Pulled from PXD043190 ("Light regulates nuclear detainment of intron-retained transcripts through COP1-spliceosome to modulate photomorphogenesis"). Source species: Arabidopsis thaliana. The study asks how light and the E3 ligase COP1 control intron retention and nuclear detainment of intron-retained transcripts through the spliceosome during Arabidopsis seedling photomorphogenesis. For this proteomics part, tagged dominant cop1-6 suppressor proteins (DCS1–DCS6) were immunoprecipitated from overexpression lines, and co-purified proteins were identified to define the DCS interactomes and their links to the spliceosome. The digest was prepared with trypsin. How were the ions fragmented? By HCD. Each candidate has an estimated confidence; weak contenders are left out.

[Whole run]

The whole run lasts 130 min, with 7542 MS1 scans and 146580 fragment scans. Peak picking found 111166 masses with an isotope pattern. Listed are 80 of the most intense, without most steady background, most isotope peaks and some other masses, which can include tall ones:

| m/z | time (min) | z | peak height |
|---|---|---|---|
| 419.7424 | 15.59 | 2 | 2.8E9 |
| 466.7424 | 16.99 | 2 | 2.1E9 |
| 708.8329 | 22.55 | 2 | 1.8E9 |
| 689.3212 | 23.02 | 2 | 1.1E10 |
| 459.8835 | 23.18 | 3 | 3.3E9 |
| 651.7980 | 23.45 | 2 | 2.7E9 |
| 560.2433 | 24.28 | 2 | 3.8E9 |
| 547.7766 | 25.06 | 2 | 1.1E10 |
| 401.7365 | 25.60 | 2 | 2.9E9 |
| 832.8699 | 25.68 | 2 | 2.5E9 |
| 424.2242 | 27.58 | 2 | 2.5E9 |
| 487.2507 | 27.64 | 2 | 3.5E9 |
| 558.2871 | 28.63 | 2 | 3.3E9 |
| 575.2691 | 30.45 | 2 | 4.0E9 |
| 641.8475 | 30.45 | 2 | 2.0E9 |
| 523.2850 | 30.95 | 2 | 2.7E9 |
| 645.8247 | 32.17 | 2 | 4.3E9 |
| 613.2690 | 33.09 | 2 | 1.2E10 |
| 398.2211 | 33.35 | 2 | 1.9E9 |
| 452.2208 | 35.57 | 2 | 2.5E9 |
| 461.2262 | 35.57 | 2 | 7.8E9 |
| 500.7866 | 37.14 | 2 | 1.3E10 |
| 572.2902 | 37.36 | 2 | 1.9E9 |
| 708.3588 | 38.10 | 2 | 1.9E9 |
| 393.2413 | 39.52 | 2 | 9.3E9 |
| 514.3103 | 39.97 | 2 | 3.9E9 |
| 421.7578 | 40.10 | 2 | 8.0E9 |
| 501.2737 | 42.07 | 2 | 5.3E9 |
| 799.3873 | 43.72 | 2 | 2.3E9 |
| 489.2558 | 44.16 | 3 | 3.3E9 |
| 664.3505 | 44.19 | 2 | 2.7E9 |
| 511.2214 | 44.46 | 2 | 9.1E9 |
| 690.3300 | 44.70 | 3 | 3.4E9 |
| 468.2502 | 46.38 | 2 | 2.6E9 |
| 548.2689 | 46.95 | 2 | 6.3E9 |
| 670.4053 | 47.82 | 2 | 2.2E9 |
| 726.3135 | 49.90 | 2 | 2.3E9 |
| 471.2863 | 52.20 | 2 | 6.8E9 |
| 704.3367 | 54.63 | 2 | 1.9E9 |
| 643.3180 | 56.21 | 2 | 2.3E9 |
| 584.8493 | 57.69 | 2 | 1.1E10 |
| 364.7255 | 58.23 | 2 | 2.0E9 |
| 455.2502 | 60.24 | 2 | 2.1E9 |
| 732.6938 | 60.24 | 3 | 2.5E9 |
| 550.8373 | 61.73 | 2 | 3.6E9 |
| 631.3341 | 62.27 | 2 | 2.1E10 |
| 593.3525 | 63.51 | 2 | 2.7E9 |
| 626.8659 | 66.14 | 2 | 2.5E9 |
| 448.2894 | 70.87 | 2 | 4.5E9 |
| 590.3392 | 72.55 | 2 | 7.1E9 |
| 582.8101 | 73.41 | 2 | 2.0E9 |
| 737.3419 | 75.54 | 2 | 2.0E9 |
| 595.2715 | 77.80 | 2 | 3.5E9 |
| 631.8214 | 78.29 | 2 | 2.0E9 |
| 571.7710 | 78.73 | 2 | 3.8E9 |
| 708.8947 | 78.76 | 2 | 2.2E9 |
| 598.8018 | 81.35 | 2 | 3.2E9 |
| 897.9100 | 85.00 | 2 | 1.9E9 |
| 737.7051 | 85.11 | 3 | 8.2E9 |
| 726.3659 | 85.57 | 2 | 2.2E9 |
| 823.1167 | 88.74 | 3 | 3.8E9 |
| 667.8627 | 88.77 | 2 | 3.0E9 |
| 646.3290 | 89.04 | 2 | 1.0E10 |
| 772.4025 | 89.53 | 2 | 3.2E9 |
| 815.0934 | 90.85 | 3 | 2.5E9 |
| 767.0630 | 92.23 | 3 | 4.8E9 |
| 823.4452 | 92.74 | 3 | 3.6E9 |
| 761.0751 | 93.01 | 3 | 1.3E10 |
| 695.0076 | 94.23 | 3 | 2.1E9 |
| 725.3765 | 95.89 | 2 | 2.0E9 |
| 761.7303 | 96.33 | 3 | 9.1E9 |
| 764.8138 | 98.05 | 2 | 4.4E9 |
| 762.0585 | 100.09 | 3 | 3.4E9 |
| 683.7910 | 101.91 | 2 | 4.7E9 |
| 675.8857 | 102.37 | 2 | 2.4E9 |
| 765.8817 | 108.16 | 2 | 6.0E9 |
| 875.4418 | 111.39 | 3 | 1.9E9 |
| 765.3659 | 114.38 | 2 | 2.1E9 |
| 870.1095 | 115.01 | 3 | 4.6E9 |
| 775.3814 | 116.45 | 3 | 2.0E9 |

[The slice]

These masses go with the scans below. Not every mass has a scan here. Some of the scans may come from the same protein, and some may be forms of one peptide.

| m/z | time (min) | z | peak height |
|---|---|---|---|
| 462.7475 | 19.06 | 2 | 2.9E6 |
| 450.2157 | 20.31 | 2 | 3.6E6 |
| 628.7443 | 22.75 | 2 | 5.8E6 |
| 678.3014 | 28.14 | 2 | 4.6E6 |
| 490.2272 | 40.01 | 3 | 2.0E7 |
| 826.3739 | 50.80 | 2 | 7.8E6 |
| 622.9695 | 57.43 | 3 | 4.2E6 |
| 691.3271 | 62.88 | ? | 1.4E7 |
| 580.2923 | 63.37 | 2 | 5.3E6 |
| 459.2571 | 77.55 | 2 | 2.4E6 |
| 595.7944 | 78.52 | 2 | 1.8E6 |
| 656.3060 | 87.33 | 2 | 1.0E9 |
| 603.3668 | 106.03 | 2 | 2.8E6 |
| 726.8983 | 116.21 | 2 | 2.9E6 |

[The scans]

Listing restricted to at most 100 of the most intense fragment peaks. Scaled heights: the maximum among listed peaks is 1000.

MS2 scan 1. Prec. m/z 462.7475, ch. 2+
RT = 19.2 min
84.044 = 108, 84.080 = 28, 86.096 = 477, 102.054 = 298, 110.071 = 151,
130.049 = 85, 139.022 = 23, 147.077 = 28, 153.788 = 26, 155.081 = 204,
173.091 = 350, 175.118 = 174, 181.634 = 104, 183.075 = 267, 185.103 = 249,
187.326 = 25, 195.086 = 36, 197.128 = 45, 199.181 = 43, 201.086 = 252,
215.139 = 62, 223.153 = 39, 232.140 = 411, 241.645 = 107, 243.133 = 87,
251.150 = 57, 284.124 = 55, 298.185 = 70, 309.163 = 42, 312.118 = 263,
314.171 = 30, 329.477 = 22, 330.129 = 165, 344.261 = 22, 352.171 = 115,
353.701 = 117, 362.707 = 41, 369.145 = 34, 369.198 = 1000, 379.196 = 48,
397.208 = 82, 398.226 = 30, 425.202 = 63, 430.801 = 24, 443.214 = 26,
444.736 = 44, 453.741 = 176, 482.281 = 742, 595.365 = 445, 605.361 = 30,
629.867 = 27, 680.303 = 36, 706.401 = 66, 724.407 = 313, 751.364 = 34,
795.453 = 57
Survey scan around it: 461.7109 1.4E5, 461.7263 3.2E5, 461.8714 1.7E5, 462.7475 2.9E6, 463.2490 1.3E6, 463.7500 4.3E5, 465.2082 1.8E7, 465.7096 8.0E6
Assignment: EAELIHGR, near certain
From: Chlorophyll a-b binding protein, chloroplastic (AN1_LOCUS1714, A0A654EA44)
Peaks accounted for:
- 369.198: y3
- 482.281: y4
- 86.096: Imm-L/I
- 595.365: y5
- 232.140: y2
- 173.091: a2
- 724.407: y6
- 102.054: a1
- 183.075: b2-H2O
- 312.118: b3-H2O
- 201.086: b2
- 453.741: p-H2O²⁺
- 175.118: y1
- 330.129: b3
- 110.071: Imm-H
- 353.701: y6-H2O²⁺
- 352.171: y3-NH3
- 84.044: Imm-E-H2O
- 241.645: y4²⁺
- 243.133: internal EL
- 298.185: y5²⁺
- 706.401: y6-H2O
- 425.202: b4-H2O
- 215.139: internal EL-CO
- 251.150: internal IH
- 362.707: y6²⁺
- 223.153: internal IH-CO
- 195.086: internal HG
- 398.226: y7²⁺
- 314.171: internal AEL
- 443.214: b4

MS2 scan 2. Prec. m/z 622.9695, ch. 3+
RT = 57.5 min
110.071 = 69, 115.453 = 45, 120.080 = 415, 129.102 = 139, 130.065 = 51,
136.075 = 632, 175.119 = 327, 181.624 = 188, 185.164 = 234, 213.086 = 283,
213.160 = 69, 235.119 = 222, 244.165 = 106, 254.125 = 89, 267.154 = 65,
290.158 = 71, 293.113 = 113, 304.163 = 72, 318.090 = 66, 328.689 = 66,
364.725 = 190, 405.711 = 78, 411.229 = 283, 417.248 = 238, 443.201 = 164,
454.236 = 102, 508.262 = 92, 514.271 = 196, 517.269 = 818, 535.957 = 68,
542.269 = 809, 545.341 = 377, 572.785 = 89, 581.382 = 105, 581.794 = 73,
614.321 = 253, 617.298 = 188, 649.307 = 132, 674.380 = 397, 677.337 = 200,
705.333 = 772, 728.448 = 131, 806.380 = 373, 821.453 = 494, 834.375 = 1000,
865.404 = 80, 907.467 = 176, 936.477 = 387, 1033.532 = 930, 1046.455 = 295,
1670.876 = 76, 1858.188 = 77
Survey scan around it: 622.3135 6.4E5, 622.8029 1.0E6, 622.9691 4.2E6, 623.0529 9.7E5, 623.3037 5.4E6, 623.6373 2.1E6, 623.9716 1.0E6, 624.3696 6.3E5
Assignment: NRDGVYEPDFEKLER, near certain
From: Chlorophyll a-b binding protein, chloroplastic (AN1_LOCUS1714, A0A654EA44)
Peaks accounted for:
- 834.375: b7
- 1033.532: y8
- 517.269: y8²⁺
- 542.269: b5
- 705.333: b6
- 136.075: Imm-Y
- 821.453: y6
- 120.080: Imm-F
- 674.380: y5
- 936.477: y7
- 545.341: y4
- 806.380: a7
- 175.119: y1
- 1046.455: b9
- 213.086: internal PD
- 411.229: y6²⁺
- 417.248: y3
- 677.337: a6
- 514.271: a5
- 617.298: p-NH3³⁺
- 443.201: b4
- 293.113: internal YE
- 508.262: y8-H2O²⁺
- 254.125: b2-NH3
- 572.785: y9-H2O²⁺
- 581.794: y9²⁺
- 304.163: y2
- 328.689: y5-H2O²⁺

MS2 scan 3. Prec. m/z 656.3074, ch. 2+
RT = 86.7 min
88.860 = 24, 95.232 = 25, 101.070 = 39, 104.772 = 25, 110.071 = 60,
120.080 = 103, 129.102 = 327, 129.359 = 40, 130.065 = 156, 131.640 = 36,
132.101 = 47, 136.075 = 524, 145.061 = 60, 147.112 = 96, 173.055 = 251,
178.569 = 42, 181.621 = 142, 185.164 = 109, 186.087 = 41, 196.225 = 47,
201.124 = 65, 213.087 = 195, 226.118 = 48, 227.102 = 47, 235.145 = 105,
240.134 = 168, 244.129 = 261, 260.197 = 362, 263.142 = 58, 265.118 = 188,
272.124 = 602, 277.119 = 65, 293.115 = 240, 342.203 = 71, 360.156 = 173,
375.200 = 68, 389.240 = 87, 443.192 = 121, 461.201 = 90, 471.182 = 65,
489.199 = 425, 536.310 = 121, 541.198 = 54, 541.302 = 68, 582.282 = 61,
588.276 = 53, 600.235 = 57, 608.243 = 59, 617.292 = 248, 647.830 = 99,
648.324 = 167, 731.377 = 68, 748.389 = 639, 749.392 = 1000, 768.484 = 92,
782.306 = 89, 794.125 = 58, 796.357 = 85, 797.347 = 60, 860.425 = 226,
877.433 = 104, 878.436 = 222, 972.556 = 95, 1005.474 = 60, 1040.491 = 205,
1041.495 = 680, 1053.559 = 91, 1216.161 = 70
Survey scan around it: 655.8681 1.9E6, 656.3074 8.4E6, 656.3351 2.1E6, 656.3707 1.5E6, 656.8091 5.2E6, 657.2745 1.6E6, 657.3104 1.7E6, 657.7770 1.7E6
Assignment: DGVYEPDFEKL, near certain
From: Chlorophyll a-b binding protein, chloroplastic (AN1_LOCUS1714, A0A654EA44)
Peaks accounted for:
- 748.389: y6
- 272.124: b3
- 136.075: Imm-Y
- 489.199: internal EPDF
- 260.197: y2
- 244.129: a3
- 173.055: b2
- 617.292: internal PDFEK
- 1040.491: y8
- 360.156: internal PDF
- 536.310: y4
- 877.433: y7
- 120.080: Imm-F
- 389.240: y3
- 145.061: a2
- 132.101: y1

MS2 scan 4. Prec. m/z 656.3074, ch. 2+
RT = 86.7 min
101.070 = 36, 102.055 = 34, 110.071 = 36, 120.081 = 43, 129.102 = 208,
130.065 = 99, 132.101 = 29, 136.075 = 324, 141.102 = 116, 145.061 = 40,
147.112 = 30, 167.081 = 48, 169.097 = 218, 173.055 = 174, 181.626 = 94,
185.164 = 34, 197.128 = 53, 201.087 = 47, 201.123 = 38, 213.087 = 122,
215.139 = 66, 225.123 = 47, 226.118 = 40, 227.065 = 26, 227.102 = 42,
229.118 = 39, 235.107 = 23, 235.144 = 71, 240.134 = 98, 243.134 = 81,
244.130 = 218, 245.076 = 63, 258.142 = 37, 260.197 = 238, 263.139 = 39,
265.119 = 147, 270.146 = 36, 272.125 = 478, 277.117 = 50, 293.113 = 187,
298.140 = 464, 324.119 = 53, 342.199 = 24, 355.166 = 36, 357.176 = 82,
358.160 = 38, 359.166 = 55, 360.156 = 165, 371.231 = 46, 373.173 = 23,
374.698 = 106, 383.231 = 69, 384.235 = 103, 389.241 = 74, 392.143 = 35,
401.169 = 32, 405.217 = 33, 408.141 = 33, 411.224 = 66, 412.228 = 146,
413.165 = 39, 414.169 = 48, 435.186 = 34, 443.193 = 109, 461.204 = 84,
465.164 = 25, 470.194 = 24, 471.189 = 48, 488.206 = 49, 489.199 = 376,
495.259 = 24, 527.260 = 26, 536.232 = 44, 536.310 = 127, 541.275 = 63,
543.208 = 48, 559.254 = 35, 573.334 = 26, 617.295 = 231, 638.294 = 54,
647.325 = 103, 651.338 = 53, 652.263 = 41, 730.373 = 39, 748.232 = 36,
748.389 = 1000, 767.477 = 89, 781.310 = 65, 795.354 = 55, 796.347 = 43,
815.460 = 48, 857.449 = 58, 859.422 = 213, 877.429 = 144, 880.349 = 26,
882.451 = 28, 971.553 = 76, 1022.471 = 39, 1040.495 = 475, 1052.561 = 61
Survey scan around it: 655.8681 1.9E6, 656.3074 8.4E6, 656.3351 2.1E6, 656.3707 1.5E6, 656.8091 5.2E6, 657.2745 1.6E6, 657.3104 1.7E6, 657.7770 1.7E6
Same precursor as scan 3 and at about the same time. Shared peaks include scan 3's b3, y1, y2, y3, y4, y6, y7 and y8.
Assignment: DGVYEPDFEKL, near certain
From: Chlorophyll a-b binding protein, chloroplastic (AN1_LOCUS1714, A0A654EA44)
Peaks accounted for:
- 748.389: y6
- 272.125: b3
- 1040.495: y8
- 489.199: internal EPDF
- 136.075: Imm-Y
- 260.197: y2
- 617.295: internal PDFEK
- 244.130: a3
- 859.422: y7-H2O
- 173.055: b2
- 360.156: internal PDF
- 877.429: y7
- 536.310: y4
- 374.698: y6²⁺
- 389.241: y3
- 651.338: y5
- 371.231: y3-H2O
- 120.081: Imm-F
- 145.061: a2
- 730.373: y6-H2O
- 392.143: internal DFE
- 102.055: Imm-E
- 435.186: b4
- 405.217: internal FEK
- 132.101: y1

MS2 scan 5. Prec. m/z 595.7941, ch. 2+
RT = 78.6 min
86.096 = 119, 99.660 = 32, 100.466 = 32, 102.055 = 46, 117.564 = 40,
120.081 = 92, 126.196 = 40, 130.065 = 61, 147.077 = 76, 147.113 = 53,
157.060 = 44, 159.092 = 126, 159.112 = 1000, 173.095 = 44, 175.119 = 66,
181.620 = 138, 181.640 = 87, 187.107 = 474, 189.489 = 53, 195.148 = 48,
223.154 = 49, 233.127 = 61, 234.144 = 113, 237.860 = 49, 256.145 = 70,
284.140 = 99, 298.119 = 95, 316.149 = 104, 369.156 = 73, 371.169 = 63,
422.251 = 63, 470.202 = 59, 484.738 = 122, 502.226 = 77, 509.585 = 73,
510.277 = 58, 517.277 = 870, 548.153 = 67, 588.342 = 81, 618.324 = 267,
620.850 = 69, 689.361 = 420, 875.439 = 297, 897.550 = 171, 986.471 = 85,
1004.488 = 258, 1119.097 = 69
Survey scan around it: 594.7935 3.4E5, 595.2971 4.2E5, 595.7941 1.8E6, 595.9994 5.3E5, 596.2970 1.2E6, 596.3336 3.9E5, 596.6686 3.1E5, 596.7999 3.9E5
Assignment: SVEWATPWSK, near certain
From: Chlorophyll a-b binding protein, chloroplastic (AN1_LOCUS1714, A0A654EA44)
Peaks accounted for:
- 159.112: a2
- 517.277: y4
- 187.107: b2
- 689.361: y6
- 875.439: y7
- 618.324: y5
- 1004.488: y8
- 159.092: Imm-W
- 234.144: y2
- 316.149: b3
- 284.140: internal PW
- 986.471: y8-H2O
- 502.226: b4
- 256.145: internal PW-CO
- 371.169: internal PWS
- 147.113: y1
- 102.055: Imm-E

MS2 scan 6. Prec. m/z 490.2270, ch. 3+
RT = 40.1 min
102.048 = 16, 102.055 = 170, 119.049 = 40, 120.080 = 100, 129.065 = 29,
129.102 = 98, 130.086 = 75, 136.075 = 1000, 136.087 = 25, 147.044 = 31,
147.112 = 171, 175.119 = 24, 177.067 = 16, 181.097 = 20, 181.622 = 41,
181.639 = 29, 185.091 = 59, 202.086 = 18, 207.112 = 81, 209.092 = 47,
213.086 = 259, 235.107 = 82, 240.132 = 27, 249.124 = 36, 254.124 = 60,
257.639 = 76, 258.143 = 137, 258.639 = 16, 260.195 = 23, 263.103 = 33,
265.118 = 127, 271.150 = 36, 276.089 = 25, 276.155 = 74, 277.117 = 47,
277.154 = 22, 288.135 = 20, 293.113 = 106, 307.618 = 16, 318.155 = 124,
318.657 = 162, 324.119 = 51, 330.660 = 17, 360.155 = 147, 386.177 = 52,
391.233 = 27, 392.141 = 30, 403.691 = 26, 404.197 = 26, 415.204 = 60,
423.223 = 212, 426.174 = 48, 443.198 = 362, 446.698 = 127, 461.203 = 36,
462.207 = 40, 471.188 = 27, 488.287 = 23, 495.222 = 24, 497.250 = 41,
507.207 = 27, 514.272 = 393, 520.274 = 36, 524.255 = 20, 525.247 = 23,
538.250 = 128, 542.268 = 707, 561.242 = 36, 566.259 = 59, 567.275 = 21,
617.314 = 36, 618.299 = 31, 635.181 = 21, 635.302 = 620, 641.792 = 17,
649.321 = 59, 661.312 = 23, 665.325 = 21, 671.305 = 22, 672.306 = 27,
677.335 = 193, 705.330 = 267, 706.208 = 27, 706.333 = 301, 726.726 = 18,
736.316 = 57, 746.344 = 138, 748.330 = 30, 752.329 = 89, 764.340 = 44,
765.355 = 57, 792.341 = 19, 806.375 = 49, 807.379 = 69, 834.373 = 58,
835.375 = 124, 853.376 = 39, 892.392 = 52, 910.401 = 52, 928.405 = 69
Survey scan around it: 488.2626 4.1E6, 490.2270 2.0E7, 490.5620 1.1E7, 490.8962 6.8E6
Relative to scan 2, this peptide measures about 398.23 Da lighter. Recurring here: that scan's b4, b5, b6 and b7. Moved by the same mass: that scan's y4 to 147.112 (y1 here), y5 to 276.155 (y2 here), y6 to 423.223 (y3 here), y7 to 538.250 (y4 here), y8 to 635.302 (y5 here).
Assignment: NRDGVYEPDFEK, near certain
From: Chlorophyll a-b binding protein, chloroplastic (AN1_LOCUS1714, A0A654EA44)
Peaks accounted for:
- 136.075: Imm-Y
- 542.268: b5
- 635.302: y5
- 514.272: a5
- 443.198: b4
- 705.330: b6
- 213.086: internal PD
- 423.223: y3
- 677.335: a6
- 147.112: y1
- 102.055: Imm-E
- 360.155: internal PDF
- 258.143: y2-H2O
- 538.250: y4
- 265.118: internal YE-CO
- 318.155: y5²⁺
- 293.113: internal YE
- 120.080: Imm-F
- 129.102: y1-H2O
- 235.107: internal DF-CO
- 130.086: y1-NH3
- 276.155: y2
- 254.124: b2-NH3
- 415.204: a4
- 185.091: internal PD-CO
- 834.373: b7
- 386.177: b3
- 806.375: a7
- 426.174: b4-NH3
- 277.117: internal FE
- 764.340: y6
- 249.124: internal FE-CO
- 271.150: b2
- 263.103: internal DF
- 392.141: internal DFE
- 524.255: b5-H2O

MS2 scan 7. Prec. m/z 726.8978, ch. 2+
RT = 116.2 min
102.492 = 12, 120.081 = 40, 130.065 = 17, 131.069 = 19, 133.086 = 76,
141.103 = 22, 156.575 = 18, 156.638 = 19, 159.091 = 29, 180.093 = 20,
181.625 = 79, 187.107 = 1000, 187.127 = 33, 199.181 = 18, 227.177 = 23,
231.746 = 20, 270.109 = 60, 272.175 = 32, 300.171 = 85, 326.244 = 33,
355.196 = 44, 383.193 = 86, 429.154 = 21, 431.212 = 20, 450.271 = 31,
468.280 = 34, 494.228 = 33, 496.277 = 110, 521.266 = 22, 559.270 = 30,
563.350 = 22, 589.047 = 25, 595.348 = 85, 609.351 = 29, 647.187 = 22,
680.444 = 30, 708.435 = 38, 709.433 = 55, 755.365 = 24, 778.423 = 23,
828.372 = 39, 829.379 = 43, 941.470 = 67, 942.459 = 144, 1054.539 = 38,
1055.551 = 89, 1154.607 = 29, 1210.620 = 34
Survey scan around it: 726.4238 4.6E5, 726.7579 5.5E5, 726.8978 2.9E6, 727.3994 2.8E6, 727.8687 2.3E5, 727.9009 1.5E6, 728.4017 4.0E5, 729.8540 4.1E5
Assignment: IWMQPGDLIVLPA, near certain
From: Acireductone dioxygenase 4 (ARD4, Q8H185)
Peaks accounted for:
- 187.107: y2
- 496.277: internal PGDLI
- 383.193: internal PGDL
- 595.348: internal PGDLIV
- 300.171: b2
- 270.109: internal PGD
- 828.372: b7
- 1054.539: b9
- 326.244: internal LIV
- 272.175: a2
- 559.270: b4
- 159.091: Imm-W
- 227.177: internal LI
- 431.212: b3
- 199.181: internal LI-CO

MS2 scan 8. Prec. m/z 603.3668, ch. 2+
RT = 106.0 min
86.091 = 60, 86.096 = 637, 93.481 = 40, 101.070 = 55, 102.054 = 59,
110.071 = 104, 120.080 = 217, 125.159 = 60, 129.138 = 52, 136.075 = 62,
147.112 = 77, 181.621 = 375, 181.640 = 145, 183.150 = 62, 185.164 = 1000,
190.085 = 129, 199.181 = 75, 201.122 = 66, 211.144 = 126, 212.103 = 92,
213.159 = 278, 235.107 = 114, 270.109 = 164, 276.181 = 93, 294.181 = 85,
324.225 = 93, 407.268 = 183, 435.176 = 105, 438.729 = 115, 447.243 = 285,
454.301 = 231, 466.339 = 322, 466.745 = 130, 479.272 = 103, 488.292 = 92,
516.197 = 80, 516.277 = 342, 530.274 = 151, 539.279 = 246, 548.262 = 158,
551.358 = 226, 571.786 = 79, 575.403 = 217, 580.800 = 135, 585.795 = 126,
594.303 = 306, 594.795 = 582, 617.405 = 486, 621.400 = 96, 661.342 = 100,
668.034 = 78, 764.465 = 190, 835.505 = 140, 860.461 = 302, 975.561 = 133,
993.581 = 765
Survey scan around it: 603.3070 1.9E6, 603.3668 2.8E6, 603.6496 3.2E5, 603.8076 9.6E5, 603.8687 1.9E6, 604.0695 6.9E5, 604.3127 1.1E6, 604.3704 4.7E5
Assignment: LVGTAFPILFK, near certain
From: Transmembrane protein (AN1_LOCUS21006, A0A654FXJ4)
Peaks accounted for:
- 185.164: a2
- 993.581: y9
- 86.096: Imm-L/I
- 617.405: y5
- 213.159: b2
- 120.080: Imm-F
- 764.465: y6
- 407.268: y3
- 835.505: y7
- 975.561: y9-H2O
- 324.225: internal PIL
- 488.292: y9-H2O²⁺
- 294.181: y2
- 147.112: y1

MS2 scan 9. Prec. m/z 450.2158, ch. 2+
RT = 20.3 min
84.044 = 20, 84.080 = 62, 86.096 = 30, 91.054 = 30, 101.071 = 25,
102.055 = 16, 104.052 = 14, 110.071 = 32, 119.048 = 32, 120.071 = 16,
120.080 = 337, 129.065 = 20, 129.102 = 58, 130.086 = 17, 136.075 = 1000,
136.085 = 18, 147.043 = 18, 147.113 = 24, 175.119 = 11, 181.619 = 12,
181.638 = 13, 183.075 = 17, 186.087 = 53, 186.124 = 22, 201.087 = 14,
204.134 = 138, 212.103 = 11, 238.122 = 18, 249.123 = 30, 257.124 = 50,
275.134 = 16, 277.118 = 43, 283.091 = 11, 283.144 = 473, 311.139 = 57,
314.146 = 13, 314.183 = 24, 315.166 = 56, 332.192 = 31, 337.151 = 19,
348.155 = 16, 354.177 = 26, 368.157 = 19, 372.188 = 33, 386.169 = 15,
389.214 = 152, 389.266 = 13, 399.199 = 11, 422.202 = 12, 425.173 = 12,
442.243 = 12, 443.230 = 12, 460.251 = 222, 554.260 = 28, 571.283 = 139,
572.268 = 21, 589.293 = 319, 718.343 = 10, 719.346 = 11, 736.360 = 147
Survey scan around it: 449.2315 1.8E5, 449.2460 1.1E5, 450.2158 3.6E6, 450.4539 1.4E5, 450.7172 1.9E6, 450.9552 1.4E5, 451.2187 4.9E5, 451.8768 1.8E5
Assignment: YFEAGQGK, near certain
From: Chlorophyll a-b binding protein, chloroplastic (AN1_LOCUS1714, A0A654EA44)
Peaks accounted for:
- 136.075: Imm-Y
- 283.144: a2
- 120.080: Imm-F
- 589.293: y6
- 460.251: y5
- 389.214: y4
- 736.360: y7
- 571.283: y6-H2O
- 204.134: y2
- 84.080: Imm-K-NH3
- 129.102: y1-H2O
- 311.139: b2
- 315.166: y3-NH3
- 186.087: internal GQ
- 257.124: internal AGQ
- 277.118: internal FE
- 372.188: y4-NH3
- 332.192: y3
- 249.123: internal FE-CO
- 101.071: Imm-Q
- 147.113: y1
- 314.183: y3-H2O
- 186.124: y2-H2O
- 572.268: y6-NH3
- 129.065: internal AG
- 84.044: Imm-E-H2O
- 130.086: y1-NH3
- 183.075: internal EA-H2O
- 102.055: Imm-E
- 348.155: internal FEA
- 386.169: internal EAGQ
- 201.087: internal EA
- 314.146: internal AGQG

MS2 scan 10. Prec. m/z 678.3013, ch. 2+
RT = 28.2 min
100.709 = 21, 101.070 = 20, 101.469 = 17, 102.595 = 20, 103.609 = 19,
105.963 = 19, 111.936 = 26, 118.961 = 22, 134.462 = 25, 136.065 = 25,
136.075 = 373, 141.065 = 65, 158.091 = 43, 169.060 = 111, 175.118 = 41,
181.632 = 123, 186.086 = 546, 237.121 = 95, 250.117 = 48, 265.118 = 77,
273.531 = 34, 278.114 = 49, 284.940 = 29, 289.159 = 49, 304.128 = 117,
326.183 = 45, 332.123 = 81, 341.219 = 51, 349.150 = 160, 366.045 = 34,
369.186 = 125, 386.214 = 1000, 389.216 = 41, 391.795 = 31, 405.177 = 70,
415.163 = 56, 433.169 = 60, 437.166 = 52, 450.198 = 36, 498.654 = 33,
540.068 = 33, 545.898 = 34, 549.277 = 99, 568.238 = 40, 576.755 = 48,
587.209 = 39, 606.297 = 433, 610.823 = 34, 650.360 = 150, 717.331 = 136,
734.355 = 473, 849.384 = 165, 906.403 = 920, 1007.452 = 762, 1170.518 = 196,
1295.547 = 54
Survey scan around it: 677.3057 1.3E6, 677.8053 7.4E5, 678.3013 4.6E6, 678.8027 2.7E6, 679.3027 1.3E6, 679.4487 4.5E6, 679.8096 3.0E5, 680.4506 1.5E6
Assignment: ANYTGDQGYPGGR, near certain
From: Chlorophyll a-b binding protein, chloroplastic (AN1_LOCUS1714, A0A654EA44)
Peaks accounted for:
- 386.214: y4
- 906.403: y9
- 1007.452: y10
- 186.086: b2
- 734.355: y7
- 606.297: y6
- 136.075: Imm-Y
- 1170.518: y11
- 849.384: y8
- 349.150: b3
- 717.331: y7-NH3
- 369.186: y4-NH3
- 169.060: b2-NH3
- 549.277: y5
- 237.121: internal YT-CO
- 332.123: b3-NH3
- 265.118: internal YT
- 433.169: b4-NH3
- 437.166: internal YTGD
- 278.114: internal NY
- 289.159: y3
- 250.117: internal NY-CO
- 576.755: y11-H2O²⁺
- 158.091: a2
- 175.118: y1
- 450.198: b4
- 101.070: Imm-Q

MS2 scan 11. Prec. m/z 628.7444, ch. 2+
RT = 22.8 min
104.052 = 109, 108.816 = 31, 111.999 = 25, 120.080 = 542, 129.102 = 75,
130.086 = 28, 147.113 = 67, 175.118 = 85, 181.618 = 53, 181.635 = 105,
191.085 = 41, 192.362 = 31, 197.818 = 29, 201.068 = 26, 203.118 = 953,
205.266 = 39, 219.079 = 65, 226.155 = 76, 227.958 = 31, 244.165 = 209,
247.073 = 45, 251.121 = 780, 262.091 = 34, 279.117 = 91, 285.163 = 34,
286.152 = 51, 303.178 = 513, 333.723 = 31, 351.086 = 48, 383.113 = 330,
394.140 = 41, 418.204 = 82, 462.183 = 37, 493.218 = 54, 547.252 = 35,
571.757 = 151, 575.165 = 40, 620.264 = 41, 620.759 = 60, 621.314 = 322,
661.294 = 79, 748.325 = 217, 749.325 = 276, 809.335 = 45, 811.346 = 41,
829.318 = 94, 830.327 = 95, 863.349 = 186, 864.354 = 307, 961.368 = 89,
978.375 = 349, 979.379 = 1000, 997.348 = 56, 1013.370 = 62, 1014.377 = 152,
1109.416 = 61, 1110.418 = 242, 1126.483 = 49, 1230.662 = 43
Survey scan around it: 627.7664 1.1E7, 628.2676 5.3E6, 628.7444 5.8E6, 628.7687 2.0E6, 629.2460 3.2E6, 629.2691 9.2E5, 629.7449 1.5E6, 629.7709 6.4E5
Assignment: FMDDSNEDQR, near certain
From: Acireductone dioxygenase 4 (ARD4, Q8H185)
Peaks accounted for:
- 251.121: a2
- 120.080: Imm-F
- 303.178: y2
- 978.375: y8
- 748.325: y6
- 863.349: y7
- 104.052: Imm-M
- 279.117: b2
- 175.118: y1
- 418.204: y3
- 661.294: y5
- 1109.416: y9
- 286.152: y2-NH3
- 394.140: b3
- 547.252: y4

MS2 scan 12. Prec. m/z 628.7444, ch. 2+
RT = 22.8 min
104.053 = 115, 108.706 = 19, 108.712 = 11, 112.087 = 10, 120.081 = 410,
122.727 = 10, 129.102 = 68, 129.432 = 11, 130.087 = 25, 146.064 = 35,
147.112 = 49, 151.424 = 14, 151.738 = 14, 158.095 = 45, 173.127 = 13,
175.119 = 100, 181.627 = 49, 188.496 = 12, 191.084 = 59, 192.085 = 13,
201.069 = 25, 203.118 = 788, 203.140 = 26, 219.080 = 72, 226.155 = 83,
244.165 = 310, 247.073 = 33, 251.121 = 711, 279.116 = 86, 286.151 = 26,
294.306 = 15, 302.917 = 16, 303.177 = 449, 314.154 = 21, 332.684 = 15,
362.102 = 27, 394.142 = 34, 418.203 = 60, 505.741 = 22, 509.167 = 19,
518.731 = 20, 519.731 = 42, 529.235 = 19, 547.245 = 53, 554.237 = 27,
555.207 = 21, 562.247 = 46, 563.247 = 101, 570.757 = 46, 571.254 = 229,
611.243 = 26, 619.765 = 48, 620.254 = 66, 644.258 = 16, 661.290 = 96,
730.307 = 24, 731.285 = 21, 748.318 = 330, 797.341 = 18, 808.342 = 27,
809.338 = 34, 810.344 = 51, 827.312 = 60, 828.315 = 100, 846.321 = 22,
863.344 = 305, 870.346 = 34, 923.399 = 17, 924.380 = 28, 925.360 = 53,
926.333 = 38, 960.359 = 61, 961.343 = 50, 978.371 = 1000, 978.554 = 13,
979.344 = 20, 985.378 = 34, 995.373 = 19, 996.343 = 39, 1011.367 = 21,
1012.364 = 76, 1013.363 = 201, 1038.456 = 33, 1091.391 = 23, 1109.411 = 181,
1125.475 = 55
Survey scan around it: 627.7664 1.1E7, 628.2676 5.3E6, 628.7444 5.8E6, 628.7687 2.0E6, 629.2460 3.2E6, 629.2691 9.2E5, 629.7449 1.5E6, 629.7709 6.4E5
Same precursor as scan 11 and at about the same time. The peaks in common include scan 11's y2, y3, y4, y5, y6, y7, y8 and y9.
Assignment: FMDDSNEDQR, near certain
From: Acireductone dioxygenase 4 (ARD4, Q8H185)
Peaks accounted for:
- 978.371: y8
- 251.121: a2
- 303.177: y2
- 120.081: Imm-F
- 748.318: y6
- 863.344: y7
- 1109.411: y9
- 104.053: Imm-M
- 175.119: y1
- 661.290: y5
- 279.116: b2
- 219.080: internal MD-CO
- 960.359: y8-H2O
- 418.203: y3
- 547.245: y4
- 961.343: y8-NH3
- 158.095: y1-NH3
- 394.142: b3
- 247.073: internal MD
- 362.102: internal MDD
- 286.151: y2-NH3
- 730.307: y6-H2O
- 1091.391: y9-H2O
- 846.321: y7-NH3
- 731.285: y6-NH3
- 555.207: y9²⁺
- 529.235: y4-H2O
- 509.167: b4
- 644.258: y5-NH3
- 112.087: Imm-R-NH3

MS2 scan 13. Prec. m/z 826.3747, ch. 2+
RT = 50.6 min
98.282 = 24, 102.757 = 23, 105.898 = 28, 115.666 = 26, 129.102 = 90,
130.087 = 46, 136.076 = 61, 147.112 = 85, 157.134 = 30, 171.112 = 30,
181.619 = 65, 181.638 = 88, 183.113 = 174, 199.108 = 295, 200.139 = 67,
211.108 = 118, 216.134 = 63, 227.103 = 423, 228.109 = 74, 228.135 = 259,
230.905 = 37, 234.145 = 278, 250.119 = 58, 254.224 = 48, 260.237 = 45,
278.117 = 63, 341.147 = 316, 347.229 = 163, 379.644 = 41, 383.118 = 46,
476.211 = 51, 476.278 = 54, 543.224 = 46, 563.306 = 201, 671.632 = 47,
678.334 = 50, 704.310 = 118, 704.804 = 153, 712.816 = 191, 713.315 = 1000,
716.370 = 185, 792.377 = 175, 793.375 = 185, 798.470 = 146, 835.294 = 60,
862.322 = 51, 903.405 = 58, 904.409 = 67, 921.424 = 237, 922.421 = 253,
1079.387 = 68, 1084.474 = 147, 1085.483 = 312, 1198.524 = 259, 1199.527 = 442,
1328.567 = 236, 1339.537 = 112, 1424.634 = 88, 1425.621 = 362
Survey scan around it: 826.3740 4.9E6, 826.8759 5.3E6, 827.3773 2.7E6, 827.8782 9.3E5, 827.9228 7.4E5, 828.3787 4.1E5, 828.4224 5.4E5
Assignment: LNPENYENDSELSK, near certain
From: Acireductone dioxygenase 4 (ARD4, Q8H185)
Peaks accounted for:
- 713.315: b6-H2O
- 227.103: internal PE
- 341.147: internal NPE
- 199.108: internal PE-CO
- 234.145: y2
- 1198.524: y10
- 228.135: b2
- 922.421: y8 iso1
- 921.424: y8
- 563.306: y5
- 712.816: y12²⁺
- 792.377: y7
- 347.229: y3
- 1084.474: y9
- 211.108: b2-NH3
- 704.310: y12-NH3²⁺
- 129.102: y1-H2O
- 1424.634: y12
- 147.112: y1
- 200.139: a2
- 904.409: y8-H2O iso1
- 278.117: internal NY
- 216.134: y2-H2O
- 136.076: Imm-Y
- 903.405: y8-H2O
- 250.119: internal NY-CO
- 476.278: y4
- 678.334: y6
- 130.087: y1-NH3

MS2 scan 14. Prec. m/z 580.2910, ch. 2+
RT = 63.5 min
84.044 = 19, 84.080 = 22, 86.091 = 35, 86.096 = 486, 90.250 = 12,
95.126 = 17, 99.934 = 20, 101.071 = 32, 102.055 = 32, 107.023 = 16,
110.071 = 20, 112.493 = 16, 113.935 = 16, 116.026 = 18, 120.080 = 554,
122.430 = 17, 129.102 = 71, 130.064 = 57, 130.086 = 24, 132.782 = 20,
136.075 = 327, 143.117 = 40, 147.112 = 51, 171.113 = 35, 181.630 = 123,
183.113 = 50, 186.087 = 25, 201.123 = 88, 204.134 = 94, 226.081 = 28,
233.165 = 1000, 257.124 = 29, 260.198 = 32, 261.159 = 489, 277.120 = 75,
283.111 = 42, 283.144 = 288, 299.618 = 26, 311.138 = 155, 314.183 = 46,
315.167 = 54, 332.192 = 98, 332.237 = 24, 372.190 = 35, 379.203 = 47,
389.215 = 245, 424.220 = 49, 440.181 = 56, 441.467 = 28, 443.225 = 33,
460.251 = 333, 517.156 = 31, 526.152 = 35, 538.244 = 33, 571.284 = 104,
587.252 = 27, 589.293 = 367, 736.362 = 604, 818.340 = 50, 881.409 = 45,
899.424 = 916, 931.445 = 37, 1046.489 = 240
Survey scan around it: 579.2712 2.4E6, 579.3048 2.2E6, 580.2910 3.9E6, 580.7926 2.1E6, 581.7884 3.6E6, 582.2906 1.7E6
Compared with scan 9, this peptide measures about 260.15 Da heavier. Recurring here: scan 9's y1, y2, y3, y4, y5, y6 and y7.
Assignment: IFYFEAGQGK, near certain
From: Chlorophyll a-b binding protein, chloroplastic (AN1_LOCUS1714, A0A654EA44)
Peaks accounted for:
- 233.165: a2
- 899.424: y8
- 736.362: y7
- 120.080: Imm-F
- 261.159: b2
- 86.096: Imm-L/I
- 589.293: y6
- 460.251: y5
- 136.075: Imm-Y
- 283.144: internal FY-CO
- 389.215: y4
- 1046.489: y9
- 311.138: internal FY
- 332.192: y3
- 204.134: y2
- 277.120: internal FE
- 129.102: y1-H2O
- 440.181: internal YFE
- 315.167: y3-NH3
- 147.112: y1
- 424.220: b3
- 314.183: y3-H2O
- 881.409: y8-H2O
- 372.190: y4-NH3
- 443.225: y5-NH3
- 102.055: Imm-E
- 101.071: Imm-Q
- 257.124: internal AGQ
- 587.252: internal FYFE
- 186.087: internal GQ
- 130.086: y1-NH3
- 84.080: Imm-K-NH3
- 84.044: Imm-E-H2O

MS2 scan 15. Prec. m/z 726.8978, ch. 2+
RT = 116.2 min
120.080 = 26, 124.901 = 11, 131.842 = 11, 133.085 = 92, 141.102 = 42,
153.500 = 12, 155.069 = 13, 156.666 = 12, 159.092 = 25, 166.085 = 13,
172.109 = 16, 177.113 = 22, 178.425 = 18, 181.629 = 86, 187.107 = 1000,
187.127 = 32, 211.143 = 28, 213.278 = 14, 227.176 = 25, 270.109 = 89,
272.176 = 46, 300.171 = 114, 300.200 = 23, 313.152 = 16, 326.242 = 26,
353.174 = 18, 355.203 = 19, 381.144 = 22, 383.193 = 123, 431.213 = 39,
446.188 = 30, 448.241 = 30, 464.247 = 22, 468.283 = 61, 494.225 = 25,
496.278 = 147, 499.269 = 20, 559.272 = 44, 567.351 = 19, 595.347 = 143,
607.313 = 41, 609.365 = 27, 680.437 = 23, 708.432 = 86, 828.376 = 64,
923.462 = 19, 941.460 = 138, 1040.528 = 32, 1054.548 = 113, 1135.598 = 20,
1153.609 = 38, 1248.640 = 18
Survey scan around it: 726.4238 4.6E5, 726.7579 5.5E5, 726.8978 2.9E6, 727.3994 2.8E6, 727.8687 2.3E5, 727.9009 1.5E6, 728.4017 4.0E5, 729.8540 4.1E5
The same precursor as scan 7 and at about the same time. Recurring here: scan 7's b2, b3, b4, b7, b9 and y2.
Assignment: IWMQPGDLIVLPA, near certain
From: Acireductone dioxygenase 4 (ARD4, Q8H185)
Peaks accounted for:
- 187.107: y2
- 496.278: internal PGDLI
- 595.347: internal PGDLIV
- 941.460: b8
- 383.193: internal PGDL
- 300.171: b2
- 1054.548: b9
- 270.109: internal PGD
- 828.376: b7
- 272.176: a2
- 559.272: b4
- 431.213: b3
- 1153.609: b10
- 446.188: internal WMQ
- 211.143: internal LP
- 326.242: internal LIV
- 159.092: Imm-W
- 227.176: internal LI
- 1135.598: b10-H2O

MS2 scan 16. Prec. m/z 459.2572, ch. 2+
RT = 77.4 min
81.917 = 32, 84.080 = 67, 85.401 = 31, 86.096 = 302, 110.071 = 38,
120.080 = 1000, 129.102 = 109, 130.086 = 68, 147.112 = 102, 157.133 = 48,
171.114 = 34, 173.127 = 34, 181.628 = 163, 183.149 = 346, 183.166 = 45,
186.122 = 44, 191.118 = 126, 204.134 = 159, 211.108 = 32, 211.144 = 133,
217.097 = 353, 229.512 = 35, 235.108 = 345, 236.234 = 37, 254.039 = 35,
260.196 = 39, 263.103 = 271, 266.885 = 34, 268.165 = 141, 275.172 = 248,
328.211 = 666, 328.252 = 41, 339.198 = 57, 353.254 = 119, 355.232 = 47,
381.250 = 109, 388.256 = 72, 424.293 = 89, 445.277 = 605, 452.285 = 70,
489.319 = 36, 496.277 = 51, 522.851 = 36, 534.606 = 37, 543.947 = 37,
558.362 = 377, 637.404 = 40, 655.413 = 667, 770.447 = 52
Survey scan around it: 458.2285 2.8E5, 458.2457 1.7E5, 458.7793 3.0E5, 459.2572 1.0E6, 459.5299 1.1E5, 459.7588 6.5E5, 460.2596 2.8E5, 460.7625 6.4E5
Assignment: FDPLGLAGK, near certain
From: Chlorophyll a-b binding protein, chloroplastic (AN1_LOCUS1714, A0A654EA44)
Peaks accounted for:
- 120.080: Imm-F
- 655.413: y7
- 328.211: y7²⁺
- 445.277: y5
- 558.362: y6
- 183.149: internal PL-CO
- 235.108: a2
- 86.096: Imm-L/I
- 263.103: b2
- 275.172: y3
- 204.134: y2
- 268.165: internal PLG
- 211.144: internal PL
- 381.250: internal PLGL
- 129.102: y1-H2O
- 147.112: y1
- 388.256: y4
- 452.285: internal PLGLA
- 130.086: y1-NH3
- 84.080: Imm-K-NH3
- 770.447: y8
- 355.232: internal LGLA
- 186.122: y2-H2O
- 171.114: internal LG

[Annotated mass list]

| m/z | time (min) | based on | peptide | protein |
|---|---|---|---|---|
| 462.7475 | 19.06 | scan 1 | EAELIHGR | Chlorophyll a-b binding protein, chloroplastic (A0A654EA44) |
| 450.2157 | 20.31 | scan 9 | YFEAGQGK | Chlorophyll a-b binding protein, chloroplastic (A0A654EA44) |
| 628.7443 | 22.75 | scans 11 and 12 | FMDDSNEDQR | ARD4 |
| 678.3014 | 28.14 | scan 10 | ANYTGDQGYPGGR | Chlorophyll a-b binding protein, chloroplastic (A0A654EA44) |
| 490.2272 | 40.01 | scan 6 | NRDGVYEPDFEK | Chlorophyll a-b binding protein, chloroplastic (A0A654EA44) |
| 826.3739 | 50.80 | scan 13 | LNPENYENDSELSK | ARD4 |
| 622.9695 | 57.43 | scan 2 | NRDGVYEPDFEKLER | Chlorophyll a-b binding protein, chloroplastic (A0A654EA44) |
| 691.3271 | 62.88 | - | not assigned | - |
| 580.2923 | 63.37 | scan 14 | IFYFEAGQGK | Chlorophyll a-b binding protein, chloroplastic (A0A654EA44) |
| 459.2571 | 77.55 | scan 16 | FDPLGLAGK | Chlorophyll a-b binding protein, chloroplastic (A0A654EA44) |
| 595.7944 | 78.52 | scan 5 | SVEWATPWSK | Chlorophyll a-b binding protein, chloroplastic (A0A654EA44) |
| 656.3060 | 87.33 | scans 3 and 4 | DGVYEPDFEKL | Chlorophyll a-b binding protein, chloroplastic (A0A654EA44) |
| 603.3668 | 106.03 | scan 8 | LVGTAFPILFK | Transmembrane protein (A0A654FXJ4) |
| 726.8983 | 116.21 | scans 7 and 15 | IWMQPGDLIVLPA | ARD4 |

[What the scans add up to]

- Scans 1, 2, 3, 4, 5, 6, 9, 10, 14 and 16: 9 peptides of Chlorophyll a-b binding protein, chloroplastic (AN1_LOCUS1714, A0A654EA44). These scans cover residues 100-107, 171-180, 186-198, 200-223 and 241-250 of its 258 residues.
- Scans 7, 11, 12, 13 and 15: 3 peptides of Acireductone dioxygenase 4 (ARD4, Q8H185). These scans cover residues 7-16, 42-55 and 118-130 of its 187 residues.